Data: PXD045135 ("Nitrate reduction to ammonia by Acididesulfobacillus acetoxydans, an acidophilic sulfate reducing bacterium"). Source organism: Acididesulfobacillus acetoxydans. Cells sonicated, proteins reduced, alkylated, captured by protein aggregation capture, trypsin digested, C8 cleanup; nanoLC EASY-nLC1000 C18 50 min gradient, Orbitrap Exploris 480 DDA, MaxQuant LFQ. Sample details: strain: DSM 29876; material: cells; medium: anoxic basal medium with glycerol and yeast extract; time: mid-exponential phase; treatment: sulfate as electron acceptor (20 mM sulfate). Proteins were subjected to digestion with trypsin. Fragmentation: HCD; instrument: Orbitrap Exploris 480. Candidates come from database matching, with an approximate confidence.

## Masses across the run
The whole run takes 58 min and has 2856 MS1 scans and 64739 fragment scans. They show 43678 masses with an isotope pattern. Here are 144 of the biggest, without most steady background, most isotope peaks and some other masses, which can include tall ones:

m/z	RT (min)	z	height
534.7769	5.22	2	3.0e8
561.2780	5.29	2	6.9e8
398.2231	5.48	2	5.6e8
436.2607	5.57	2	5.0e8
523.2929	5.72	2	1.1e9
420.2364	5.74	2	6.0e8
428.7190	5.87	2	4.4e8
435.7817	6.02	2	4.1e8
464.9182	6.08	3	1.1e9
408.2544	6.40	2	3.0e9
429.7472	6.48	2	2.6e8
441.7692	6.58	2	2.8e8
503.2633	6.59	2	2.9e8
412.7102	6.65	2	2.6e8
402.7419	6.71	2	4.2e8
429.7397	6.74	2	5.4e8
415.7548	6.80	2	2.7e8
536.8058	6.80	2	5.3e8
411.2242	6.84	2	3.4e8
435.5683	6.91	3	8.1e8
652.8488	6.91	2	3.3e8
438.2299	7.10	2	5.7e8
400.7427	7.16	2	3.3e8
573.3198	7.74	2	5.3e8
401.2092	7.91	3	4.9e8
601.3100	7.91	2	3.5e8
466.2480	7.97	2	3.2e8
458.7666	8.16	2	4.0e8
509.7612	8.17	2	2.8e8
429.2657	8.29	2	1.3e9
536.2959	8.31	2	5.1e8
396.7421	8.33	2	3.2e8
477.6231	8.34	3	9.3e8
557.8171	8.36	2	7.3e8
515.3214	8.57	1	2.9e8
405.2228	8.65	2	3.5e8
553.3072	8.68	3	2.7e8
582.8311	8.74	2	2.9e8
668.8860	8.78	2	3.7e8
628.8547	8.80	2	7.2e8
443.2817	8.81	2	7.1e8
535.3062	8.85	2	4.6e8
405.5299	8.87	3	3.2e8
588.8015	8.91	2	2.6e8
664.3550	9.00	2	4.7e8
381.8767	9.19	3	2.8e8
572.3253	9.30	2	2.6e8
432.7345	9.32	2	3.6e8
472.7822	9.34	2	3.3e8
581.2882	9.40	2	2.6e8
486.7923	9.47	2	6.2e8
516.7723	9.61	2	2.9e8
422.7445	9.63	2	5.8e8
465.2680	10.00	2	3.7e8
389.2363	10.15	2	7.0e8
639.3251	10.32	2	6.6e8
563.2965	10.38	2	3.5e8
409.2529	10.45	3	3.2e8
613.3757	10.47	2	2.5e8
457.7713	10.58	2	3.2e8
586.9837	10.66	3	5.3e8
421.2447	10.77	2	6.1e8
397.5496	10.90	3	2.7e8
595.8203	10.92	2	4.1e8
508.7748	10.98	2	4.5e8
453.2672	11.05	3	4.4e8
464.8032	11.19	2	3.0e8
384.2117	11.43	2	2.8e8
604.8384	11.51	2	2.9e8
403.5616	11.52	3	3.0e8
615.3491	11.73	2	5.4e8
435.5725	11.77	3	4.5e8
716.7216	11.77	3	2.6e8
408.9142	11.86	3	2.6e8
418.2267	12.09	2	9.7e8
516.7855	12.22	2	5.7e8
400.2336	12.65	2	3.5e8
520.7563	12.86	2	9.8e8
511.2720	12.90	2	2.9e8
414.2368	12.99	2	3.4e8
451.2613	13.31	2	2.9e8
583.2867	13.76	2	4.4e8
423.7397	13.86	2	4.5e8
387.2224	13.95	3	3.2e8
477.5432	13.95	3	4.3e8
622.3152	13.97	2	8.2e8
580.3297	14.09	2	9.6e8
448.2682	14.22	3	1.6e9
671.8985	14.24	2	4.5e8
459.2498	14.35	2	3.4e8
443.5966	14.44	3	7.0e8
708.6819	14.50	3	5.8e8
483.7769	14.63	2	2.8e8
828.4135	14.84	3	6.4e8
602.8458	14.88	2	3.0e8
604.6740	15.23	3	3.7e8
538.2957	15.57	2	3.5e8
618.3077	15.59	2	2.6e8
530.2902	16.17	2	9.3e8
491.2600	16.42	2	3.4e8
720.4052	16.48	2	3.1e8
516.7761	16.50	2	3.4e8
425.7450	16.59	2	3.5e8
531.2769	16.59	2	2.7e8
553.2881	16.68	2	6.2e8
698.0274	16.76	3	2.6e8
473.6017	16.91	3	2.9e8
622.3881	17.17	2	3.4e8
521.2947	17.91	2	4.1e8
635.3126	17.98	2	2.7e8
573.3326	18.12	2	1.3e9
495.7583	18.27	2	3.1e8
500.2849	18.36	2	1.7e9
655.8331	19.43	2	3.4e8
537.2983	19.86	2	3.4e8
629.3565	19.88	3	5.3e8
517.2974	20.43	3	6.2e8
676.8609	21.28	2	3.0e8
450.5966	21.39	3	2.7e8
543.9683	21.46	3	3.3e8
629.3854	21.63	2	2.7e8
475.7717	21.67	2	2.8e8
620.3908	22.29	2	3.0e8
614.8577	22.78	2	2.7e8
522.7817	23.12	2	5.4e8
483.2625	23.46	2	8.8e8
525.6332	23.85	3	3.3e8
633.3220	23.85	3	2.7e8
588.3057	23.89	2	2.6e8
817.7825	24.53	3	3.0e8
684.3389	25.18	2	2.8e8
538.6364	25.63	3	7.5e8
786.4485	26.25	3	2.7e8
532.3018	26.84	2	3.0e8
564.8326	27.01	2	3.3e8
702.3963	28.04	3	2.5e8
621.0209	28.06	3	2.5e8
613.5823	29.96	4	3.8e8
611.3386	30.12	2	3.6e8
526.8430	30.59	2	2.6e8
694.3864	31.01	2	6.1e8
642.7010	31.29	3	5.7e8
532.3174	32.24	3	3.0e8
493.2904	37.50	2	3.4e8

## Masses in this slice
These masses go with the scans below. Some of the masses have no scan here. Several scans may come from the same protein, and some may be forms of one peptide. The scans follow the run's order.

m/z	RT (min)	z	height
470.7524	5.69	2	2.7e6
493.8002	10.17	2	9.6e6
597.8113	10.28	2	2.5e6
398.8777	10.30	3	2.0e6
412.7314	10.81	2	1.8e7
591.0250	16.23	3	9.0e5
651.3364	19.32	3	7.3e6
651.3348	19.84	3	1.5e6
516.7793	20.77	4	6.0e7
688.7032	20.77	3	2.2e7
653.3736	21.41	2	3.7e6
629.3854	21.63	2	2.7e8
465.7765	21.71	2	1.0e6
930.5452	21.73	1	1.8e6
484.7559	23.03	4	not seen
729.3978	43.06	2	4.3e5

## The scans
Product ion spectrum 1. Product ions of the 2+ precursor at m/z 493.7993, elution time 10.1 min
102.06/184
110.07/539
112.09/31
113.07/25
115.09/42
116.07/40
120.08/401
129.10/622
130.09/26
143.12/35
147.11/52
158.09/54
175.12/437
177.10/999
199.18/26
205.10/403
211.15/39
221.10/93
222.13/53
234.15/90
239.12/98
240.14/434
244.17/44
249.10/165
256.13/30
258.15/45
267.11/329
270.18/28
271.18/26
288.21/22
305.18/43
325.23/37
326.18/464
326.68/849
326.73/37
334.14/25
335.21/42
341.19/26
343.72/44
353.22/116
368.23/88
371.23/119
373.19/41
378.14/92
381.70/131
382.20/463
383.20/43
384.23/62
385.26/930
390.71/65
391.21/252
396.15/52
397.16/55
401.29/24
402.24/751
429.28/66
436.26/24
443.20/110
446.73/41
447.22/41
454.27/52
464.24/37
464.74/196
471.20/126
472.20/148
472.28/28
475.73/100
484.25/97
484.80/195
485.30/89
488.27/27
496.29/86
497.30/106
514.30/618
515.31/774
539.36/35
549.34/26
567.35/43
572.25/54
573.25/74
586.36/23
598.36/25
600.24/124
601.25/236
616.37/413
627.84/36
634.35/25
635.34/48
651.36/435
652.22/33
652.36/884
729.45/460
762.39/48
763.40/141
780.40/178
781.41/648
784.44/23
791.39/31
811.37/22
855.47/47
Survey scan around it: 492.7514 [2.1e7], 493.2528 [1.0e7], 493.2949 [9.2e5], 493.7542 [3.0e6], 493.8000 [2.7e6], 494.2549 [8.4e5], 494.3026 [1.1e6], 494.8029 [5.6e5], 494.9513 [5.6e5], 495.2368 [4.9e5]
Ranking:
- EKITIPASK (almost certain)
Ion assignments:
102.06  a1
129.10  y1-H2O
130.09  y1-NH3
147.11  y1
234.15  y2
240.14  b2-H2O
258.15  b2
305.18  y3
353.22  b3-H2O
368.23  b7-H2O^2+
371.23  b3
384.23  y4-H2O
402.24  y4
429.28  y8^2+
454.27  b4-H2O
472.28  b4
567.35  b5-H2O
598.36  y6-H2O
616.37  y6
729.45  y7
Probable co-eluting peptide: GFEHEPLR, 2+, precursor 492.75. Ions: y1 175.12, b2 205.10, y2 288.21, b3 334.14, y3 385.26, b4 471.20, y4 514.30, b5 600.24, y5 651.36, y6 780.40

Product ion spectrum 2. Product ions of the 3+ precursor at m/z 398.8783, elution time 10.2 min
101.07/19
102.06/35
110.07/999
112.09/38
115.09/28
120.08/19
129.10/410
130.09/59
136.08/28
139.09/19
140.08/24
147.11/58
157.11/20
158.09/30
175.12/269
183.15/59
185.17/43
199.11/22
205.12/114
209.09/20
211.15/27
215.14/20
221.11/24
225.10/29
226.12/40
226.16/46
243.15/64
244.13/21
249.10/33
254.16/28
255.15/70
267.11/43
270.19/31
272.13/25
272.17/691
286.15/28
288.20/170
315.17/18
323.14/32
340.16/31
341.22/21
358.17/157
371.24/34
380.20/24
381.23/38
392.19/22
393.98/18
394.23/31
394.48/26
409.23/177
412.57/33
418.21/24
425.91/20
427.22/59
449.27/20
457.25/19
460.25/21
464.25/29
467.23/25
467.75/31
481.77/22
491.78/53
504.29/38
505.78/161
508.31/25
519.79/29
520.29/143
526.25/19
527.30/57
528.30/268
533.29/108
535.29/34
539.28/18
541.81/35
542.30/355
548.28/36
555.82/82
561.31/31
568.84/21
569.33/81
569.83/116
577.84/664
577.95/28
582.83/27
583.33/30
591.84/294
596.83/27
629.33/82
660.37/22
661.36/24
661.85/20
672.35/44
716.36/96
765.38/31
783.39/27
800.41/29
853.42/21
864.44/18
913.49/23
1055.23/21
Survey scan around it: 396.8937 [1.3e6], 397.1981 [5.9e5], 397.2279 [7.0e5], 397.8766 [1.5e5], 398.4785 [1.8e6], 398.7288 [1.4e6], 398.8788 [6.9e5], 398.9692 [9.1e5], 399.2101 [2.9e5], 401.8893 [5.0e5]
Ranking:
- VLEHSPEDIR (almost certain)
Ion assignments:
102.06  immonium E
110.07  immonium H
112.09  immonium R-NH3
157.11  y1-H2O
158.09  y1-NH3
175.12  y1
185.17  a2
270.19  y2-H2O
288.20  y2
315.17  y5^2+
380.20  internal LEH
418.21  y7-H2O^2+
427.22  y7^2+
467.23  internal LEHS
539.28  y9-H2O^2+
548.28  y9^2+
629.33  y5
716.36  y6
853.42  y7

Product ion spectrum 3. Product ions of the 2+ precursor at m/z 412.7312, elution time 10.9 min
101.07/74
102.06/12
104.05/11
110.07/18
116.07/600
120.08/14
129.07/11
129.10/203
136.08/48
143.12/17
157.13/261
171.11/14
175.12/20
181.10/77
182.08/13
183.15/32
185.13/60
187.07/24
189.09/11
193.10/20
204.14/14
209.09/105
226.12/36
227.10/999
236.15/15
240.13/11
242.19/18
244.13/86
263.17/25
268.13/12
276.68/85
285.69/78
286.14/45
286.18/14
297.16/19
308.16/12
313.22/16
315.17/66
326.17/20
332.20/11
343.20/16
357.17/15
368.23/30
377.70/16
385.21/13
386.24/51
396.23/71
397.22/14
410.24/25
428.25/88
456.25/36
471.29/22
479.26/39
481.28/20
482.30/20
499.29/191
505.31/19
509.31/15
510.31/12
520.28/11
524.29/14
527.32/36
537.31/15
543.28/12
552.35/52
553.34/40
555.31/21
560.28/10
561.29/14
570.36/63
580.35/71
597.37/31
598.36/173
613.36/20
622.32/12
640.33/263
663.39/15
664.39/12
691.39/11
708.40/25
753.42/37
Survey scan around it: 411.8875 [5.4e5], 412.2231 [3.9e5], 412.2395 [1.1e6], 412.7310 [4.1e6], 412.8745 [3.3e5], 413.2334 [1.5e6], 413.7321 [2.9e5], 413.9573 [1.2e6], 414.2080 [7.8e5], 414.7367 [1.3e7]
Ranking:
- ALKDAVQ[-17.0265]P (more likely than not)
Ion assignments:
116.07  y1
143.12  internal AV-CO
157.13  a2
171.11  internal AV
185.13  b2
187.07  internal DA
209.09  y2-H2O
227.10  y2
242.19  internal LK
244.13  internal KD
286.14  internal DAV
308.16  y3-H2O
313.22  b3
315.17  internal KDA
326.17  y3
410.24  b4-H2O
428.25  b4
471.29  a5
481.28  b5-H2O
499.29  b5
570.36  a6
580.35  b6-H2O
598.36  b6
622.32  y6-H2O
640.33  y6
753.42  y7

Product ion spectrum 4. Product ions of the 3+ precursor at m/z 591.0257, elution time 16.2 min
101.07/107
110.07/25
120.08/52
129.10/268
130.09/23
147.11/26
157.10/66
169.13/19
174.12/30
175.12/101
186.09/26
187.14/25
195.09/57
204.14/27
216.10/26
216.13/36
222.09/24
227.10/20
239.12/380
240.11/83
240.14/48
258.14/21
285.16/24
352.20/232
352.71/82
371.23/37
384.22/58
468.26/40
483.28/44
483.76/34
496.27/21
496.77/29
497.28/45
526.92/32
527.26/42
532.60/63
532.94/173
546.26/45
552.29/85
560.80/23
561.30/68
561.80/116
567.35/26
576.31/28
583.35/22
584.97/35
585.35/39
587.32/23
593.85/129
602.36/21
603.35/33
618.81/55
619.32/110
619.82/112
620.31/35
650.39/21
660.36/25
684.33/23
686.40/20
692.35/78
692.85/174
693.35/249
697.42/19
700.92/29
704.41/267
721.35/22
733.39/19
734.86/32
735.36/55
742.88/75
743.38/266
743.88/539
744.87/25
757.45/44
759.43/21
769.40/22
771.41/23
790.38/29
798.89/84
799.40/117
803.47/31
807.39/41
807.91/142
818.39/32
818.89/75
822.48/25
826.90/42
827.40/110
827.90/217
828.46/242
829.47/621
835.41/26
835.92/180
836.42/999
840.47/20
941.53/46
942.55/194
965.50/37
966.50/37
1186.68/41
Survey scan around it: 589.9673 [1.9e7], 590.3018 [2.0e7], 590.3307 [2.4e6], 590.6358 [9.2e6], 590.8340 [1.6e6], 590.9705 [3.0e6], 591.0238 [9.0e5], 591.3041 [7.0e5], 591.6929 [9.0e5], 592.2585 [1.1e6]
Against scan 1, this peptide measures about 784.47 Da heavier. The peaks in common include that scan's b2, b3 and y1.
Ranking:
- EKITIPASKVPGFKAGK (highly likely)
Ion assignments:
120.08  immonium F
129.10  y1-H2O
130.09  y1-NH3
147.11  y1
204.14  y2
240.14  b2-H2O
258.14  b2
352.71  y7^2+
371.23  b3
567.35  b5-H2O
585.35  prec-NH3^3+
593.85  y12^2+
602.36  b12-H2O^2+
650.39  y13^2+
700.92  y14^2+
704.41  y7
757.45  y15^2+
803.47  y8
822.48  b8-H2O
840.47  b8
1186.68  y12

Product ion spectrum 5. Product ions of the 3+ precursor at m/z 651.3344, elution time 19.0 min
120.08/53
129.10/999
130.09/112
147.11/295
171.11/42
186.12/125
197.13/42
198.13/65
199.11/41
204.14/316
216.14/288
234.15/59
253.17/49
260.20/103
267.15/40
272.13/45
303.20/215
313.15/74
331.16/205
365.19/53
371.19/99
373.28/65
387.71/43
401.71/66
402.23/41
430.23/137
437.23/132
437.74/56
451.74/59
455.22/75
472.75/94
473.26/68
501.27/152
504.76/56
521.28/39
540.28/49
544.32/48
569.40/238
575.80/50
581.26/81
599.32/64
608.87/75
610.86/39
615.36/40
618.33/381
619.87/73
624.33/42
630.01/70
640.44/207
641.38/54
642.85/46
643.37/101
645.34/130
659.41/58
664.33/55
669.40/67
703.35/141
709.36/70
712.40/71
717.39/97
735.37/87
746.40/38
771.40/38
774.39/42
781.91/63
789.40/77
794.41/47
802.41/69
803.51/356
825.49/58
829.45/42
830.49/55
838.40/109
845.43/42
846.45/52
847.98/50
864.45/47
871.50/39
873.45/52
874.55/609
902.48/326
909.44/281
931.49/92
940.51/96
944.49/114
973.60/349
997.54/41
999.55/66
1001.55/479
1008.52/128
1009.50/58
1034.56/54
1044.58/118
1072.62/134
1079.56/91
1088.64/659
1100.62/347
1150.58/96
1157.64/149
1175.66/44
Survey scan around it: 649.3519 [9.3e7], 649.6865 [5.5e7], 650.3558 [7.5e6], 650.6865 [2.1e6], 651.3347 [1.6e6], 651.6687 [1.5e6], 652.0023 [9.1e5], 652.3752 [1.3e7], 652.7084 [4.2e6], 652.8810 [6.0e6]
Ranking:
- M[+15.9949]NKAELVAAVAEKTDMSK (almost certain)
Ion assignments:
129.10  y1-H2O
130.09  y1-NH3
147.11  y1
216.14  y2-H2O
234.15  y2
365.19  y3
371.19  internal AVAE
401.71  b7^2+
430.23  internal AEKT
437.23  b8^2+
455.22  y8^2+
472.75  b9^2+
504.76  y9^2+
540.28  y10^2+
575.80  y11^2+
581.26  y5
630.01  prec-CH4SO^3+
645.34  prec-H2O^3+
703.35  b6
709.36  y6
746.40  y14^2+
781.91  y15^2+
794.41  b15^2+
802.41  b7
838.40  y7
873.45  b8
909.44  y8
944.49  b9
1008.52  y9
1079.56  y10
1150.58  y11

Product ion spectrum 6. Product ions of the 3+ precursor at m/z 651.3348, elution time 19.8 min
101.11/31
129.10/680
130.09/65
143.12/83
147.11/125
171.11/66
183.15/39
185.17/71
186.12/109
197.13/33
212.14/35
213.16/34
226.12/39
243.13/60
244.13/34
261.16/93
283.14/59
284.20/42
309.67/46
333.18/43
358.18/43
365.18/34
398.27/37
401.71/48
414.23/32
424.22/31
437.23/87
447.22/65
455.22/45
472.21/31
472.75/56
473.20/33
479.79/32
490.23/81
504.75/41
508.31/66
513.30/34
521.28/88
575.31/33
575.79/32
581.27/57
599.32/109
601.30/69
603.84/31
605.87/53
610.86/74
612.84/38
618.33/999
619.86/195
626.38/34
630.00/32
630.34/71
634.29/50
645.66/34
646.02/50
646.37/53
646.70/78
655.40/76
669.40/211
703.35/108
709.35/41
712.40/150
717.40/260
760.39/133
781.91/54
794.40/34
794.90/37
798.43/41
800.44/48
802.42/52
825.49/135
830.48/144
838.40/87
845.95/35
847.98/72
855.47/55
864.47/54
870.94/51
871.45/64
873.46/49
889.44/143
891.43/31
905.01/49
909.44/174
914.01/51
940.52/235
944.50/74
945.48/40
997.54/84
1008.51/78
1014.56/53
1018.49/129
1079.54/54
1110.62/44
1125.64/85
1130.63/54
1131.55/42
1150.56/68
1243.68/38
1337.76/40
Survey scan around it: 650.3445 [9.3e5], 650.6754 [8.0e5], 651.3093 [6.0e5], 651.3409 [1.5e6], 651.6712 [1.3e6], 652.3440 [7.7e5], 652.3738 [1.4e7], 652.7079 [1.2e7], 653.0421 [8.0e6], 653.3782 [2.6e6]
The same precursor as scan 5. Shared peaks include scan 5's y8, y8^2+, y9, y9^2+, y10, y11, y11^2+ and y15^2+.
Ranking:
- M[+15.9949]NKAELVAAVAEKTDMSK (almost certain)
Ion assignments:
101.11  immonium K
129.10  y1-H2O
130.09  y1-NH3
147.11  y1
365.18  y3
401.71  b7^2+
437.23  b8^2+
455.22  y8^2+
472.75  b9^2+
504.75  y9^2+
575.79  y11^2+
581.27  y5
630.00  prec-CH4SO^3+
630.34  prec-CH4SO^3+ isotope
645.66  prec-NH3^3+
703.35  b6
709.35  y6
781.91  y15^2+
794.40  b15^2+
794.90  b15^2+ isotope
802.42  b7
838.40  y7
845.95  y16^2+
873.46  b8
891.43  y8-H2O
909.44  y8
944.50  b9
1008.51  y9
1079.54  y10
1150.56  y11

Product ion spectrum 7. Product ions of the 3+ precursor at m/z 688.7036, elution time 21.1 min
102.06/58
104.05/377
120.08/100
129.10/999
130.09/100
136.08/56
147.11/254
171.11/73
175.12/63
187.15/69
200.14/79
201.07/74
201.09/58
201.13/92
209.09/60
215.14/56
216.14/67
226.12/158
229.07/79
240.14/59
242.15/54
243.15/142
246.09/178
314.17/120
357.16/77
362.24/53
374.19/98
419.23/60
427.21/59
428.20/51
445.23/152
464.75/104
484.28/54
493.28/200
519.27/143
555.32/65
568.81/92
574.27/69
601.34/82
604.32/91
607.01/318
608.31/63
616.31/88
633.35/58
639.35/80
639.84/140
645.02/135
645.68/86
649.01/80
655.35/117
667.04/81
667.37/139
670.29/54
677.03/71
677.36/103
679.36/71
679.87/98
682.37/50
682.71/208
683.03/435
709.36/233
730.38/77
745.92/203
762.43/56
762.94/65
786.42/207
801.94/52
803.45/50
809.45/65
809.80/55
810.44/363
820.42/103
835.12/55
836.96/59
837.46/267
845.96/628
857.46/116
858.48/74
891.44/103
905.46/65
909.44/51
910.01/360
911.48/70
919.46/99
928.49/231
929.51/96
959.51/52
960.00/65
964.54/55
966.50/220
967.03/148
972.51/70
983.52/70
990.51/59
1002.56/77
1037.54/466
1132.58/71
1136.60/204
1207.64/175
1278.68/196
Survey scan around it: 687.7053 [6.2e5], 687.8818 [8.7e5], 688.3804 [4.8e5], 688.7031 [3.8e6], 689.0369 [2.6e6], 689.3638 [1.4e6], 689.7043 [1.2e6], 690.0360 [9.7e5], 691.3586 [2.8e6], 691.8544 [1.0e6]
Ranking:
- MNKAELVAAVAEKTDMSKK (almost certain)
Ion assignments:
102.06  immonium E
104.05  immonium M
129.10  y1-H2O
130.09  y1-NH3
147.11  y1
171.11  internal VA
200.14  internal KA
201.09  internal AE
216.14  internal SK
229.07  b2-NH3
242.15  internal VAA
243.15  internal NK
246.09  b2
314.17  internal AEL
357.16  b3-NH3
362.24  y3
374.19  b3
419.23  y7^2+
427.21  b4-H2O
428.20  b4-NH3
445.23  b4
464.75  b9^2+
493.28  y4
519.27  y9^2+
568.81  y10^2+
574.27  b5
604.32  y11^2+
607.01  y17^3+
608.31  y5
639.84  y12^2+
645.02  y18^3+
682.71  prec-H2O^3+
683.03  prec-NH3^3+
709.36  y6
745.92  y14^2+
786.42  b7
810.44  y15^2+
836.96  y16-H2O^2+
837.46  y7
845.96  y16^2+
857.46  b8
910.01  y17^2+
928.49  b9
966.50  y8
967.03  y18^2+
1037.54  y9
1136.60  y10
1207.64  y11
1278.68  y12

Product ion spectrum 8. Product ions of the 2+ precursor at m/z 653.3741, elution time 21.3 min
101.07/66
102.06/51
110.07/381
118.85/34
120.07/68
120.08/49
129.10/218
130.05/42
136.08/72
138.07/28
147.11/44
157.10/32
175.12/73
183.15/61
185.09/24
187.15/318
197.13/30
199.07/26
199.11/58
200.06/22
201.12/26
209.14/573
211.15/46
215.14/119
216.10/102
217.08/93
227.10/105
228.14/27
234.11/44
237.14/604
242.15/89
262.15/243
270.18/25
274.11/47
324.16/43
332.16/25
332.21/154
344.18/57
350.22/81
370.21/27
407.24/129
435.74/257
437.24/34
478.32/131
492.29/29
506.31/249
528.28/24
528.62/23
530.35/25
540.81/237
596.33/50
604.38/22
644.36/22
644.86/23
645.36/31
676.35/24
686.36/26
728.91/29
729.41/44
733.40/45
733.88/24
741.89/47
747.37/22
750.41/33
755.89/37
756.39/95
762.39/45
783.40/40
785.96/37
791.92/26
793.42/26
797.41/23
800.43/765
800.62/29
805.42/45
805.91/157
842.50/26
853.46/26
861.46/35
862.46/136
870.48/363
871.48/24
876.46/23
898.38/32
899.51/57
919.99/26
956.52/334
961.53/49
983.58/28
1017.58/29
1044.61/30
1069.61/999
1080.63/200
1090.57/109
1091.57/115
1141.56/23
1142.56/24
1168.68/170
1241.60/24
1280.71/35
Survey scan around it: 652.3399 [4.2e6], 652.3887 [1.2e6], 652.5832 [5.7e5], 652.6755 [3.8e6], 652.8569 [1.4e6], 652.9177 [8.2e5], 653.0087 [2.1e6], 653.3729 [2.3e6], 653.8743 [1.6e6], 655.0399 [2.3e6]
Ranking:
- HVLGVPVLGGDSR (almost certain)
Ion assignments:
110.07  immonium H
129.10  internal GV-CO
157.10  internal GV
175.12  y1
197.13  internal VP
209.14  a2
228.14  internal LGG
237.14  b2
262.15  y2
270.18  internal VLG
332.21  b3-H2O
350.22  b3
407.24  b4
478.32  a5
506.31  b5
644.36  prec-H2O^2+
644.86  prec-H2O^2+ isotope
783.40  y8-NH3
800.43  y8
899.51  y9
956.52  y10
1069.61  y11
1168.68  y12

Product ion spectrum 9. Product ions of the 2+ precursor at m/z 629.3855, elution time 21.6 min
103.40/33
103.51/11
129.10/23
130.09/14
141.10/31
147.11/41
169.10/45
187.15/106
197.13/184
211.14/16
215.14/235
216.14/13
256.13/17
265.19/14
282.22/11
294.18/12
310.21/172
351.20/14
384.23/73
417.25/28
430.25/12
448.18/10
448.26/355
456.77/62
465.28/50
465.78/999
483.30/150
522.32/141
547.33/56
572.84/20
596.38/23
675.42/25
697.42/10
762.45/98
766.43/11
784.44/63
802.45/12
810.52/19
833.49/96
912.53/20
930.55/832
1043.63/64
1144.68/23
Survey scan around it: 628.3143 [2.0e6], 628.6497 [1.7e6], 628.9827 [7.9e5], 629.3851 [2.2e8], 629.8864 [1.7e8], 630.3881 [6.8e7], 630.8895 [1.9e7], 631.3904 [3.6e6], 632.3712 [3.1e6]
Ranking:
- ITIPASKVPGFK (almost certain)
Ion assignments:
129.10  y1-H2O
130.09  y1-NH3
141.10  internal PA-CO
147.11  y1
169.10  internal PA
187.15  a2
197.13  b2-H2O
211.14  internal IP
215.14  b2
256.13  internal PAS
294.18  y2
310.21  b3-H2O
351.20  y3
384.23  internal PASK
417.25  y8^2+
430.25  y4-H2O
448.26  y4
456.77  y9-H2O^2+
465.78  y9^2+
483.30  internal PASKV
522.32  y10^2+
547.33  y5
572.84  y11^2+
675.42  y6
762.45  y7
810.52  b8
833.49  y8
912.53  y9-H2O
930.55  y9
1043.63  y10
1144.68  y11

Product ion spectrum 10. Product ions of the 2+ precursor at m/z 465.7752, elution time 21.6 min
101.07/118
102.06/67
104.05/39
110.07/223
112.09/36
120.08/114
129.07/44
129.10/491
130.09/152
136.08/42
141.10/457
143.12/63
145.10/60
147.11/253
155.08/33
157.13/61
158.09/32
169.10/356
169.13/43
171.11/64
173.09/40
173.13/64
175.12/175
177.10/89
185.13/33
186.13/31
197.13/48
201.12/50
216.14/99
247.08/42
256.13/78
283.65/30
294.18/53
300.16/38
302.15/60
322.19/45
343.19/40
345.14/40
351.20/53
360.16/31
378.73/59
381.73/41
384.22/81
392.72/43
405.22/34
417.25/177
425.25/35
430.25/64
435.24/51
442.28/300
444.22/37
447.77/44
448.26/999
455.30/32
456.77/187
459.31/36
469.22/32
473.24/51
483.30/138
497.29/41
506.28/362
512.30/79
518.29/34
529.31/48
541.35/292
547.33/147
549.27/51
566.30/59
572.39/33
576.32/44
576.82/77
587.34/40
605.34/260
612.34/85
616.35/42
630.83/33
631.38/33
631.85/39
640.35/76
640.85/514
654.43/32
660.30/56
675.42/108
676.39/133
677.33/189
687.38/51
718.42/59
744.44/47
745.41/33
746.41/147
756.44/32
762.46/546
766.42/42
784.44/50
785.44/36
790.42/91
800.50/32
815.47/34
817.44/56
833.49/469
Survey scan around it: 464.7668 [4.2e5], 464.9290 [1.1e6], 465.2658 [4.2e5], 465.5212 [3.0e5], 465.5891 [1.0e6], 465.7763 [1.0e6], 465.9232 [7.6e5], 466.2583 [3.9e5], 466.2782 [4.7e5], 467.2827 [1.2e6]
Relative to scan 9, the neutral mass is about 327.22 Da lighter. Shared peaks include scan 9's y2, y3, y4, y5, y6, y7, y8 and y8^2+. Moved by the same mass: scan 9's b8 to 483.30 (b5 here).
Ranking:
- PASKVPGFK (almost certain)
Ion assignments:
120.08  immonium F
129.10  y1-H2O
130.09  y1-NH3
141.10  a2
147.11  y1
155.08  internal PG
169.10  b2
169.13  internal VP-CO
197.13  internal VP
216.14  internal SK
256.13  b3
294.18  y2
302.15  internal PGF
351.20  y3
381.73  y7^2+
384.22  b4
392.72  b8^2+
417.25  y8^2+
430.25  y4-H2O
448.26  y4
455.30  a5
456.77  prec-H2O^2+
483.30  b5
547.33  y5
675.42  y6
744.44  y7-H2O
756.44  a8
762.46  y7
766.42  b8-H2O
784.44  b8
833.49  y8

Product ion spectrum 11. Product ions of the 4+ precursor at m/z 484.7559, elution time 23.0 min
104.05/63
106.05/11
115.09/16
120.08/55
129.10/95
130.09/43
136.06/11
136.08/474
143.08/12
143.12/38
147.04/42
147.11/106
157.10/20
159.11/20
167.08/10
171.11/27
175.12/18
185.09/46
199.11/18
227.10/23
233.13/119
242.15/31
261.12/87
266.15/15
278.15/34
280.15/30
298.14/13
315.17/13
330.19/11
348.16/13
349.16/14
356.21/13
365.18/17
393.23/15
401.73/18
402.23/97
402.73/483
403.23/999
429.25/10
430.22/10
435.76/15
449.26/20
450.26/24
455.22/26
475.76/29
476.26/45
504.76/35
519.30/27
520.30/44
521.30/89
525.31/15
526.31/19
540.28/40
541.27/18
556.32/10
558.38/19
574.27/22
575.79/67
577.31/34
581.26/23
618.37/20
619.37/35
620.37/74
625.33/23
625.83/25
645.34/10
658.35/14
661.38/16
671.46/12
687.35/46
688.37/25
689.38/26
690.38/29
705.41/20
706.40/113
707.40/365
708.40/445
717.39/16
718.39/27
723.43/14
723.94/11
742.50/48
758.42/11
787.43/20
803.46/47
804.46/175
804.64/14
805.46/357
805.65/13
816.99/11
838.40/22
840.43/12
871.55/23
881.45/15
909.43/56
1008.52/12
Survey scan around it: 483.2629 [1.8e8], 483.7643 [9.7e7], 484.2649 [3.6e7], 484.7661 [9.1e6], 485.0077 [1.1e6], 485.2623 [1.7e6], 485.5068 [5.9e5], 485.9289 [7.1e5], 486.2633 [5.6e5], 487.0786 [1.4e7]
Compared with scan 5, this peptide measures about 15.99 Da lighter. Shared peaks include scan 5's y5, y7, y8, y8^2+, y9, y9^2+, y10^2+ and y11^2+. Moved by the same mass: that scan's b6 to 687.35.
Ranking:
- MNKAELVAAVAEKTDMSK (highly likely)
Ion assignments:
104.05  immonium M
129.10  y1-H2O
130.09  y1-NH3
147.11  y1
348.16  y3-NH3
365.18  y3
455.22  y8^2+
504.76  y9^2+
540.28  y10^2+
574.27  b5
575.79  y11^2+
581.26  y5
625.33  y12^2+
625.83  y12^2+ isotope
687.35  b6
838.40  y7
840.43  b8-NH3
909.43  y8
1008.52  y9

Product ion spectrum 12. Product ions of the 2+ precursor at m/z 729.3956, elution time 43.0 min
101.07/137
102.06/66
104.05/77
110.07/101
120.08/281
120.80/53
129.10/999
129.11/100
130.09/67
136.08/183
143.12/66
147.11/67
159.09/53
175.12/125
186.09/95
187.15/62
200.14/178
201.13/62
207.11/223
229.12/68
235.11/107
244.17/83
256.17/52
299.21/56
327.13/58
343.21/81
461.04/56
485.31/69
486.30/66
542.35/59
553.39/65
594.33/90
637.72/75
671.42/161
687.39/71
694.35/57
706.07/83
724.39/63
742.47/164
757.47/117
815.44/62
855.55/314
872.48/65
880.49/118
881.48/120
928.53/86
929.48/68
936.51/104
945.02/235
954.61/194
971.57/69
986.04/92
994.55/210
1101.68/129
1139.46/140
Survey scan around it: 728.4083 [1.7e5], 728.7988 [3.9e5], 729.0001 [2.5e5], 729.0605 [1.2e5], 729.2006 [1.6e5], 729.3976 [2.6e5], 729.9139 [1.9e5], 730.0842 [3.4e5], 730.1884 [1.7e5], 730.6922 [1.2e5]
Ranking: no confident match

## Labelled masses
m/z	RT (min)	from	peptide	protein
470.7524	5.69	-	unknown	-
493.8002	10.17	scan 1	EKITIPASK	Bacterial DNA-binding protein (A0A8S0X396)
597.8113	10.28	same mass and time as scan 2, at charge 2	VLEHSPEDIR	Bacterial transferase hexapeptide (Six repeats) (A0A8S0VYL9)
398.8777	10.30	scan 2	VLEHSPEDIR	Bacterial transferase hexapeptide (Six repeats) (A0A8S0VYL9)
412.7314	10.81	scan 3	ALKDAVQ[-17.0265]P (uncertain)	Bacterial DNA-binding protein (A0A8S0X396), if the peptide is right
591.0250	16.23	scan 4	EKITIPASKVPGFKAGK	Bacterial DNA-binding protein (A0A8S0X396)
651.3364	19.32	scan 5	M[+15.9949]NKAELVAAVAEKTDMSK	Bacterial DNA-binding protein (A0A8S0X396)
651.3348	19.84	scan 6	M[+15.9949]NKAELVAAVAEKTDMSK	Bacterial DNA-binding protein (A0A8S0X396)
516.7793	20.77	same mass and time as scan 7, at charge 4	MNKAELVAAVAEKTDMSKK	Bacterial DNA-binding protein (A0A8S0X396)
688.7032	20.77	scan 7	MNKAELVAAVAEKTDMSKK	Bacterial DNA-binding protein (A0A8S0X396)
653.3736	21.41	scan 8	HVLGVPVLGGDSR	Bacterial transferase hexapeptide (Six repeats) (A0A8S0VYL9)
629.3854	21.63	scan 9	ITIPASKVPGFK	Bacterial DNA-binding protein (A0A8S0X396)
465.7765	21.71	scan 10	PASKVPGFK	Bacterial DNA-binding protein (A0A8S0X396)
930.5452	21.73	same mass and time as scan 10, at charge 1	PASKVPGFK	Bacterial DNA-binding protein (A0A8S0X396)
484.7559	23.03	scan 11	MNKAELVAAVAEKTDMSK	Bacterial DNA-binding protein (A0A8S0X396)
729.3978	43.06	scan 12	unknown	-

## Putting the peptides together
- Scans 1, 4, 5, 6, 7, 9, 10 and 11: 6 peptides of Bacterial DNA-binding protein (DEACI_0534, A0A8S0X396). These scans cover residues 1-19 and 67-83 of its 91 residues. Scan 3 may belong here too.
- Scans 2 and 8: 2 peptides of Bacterial transferase hexapeptide (Six repeats) (DEACI_2065, A0A8S0VYL9). These scans cover residues 45-67 of its 214 residues.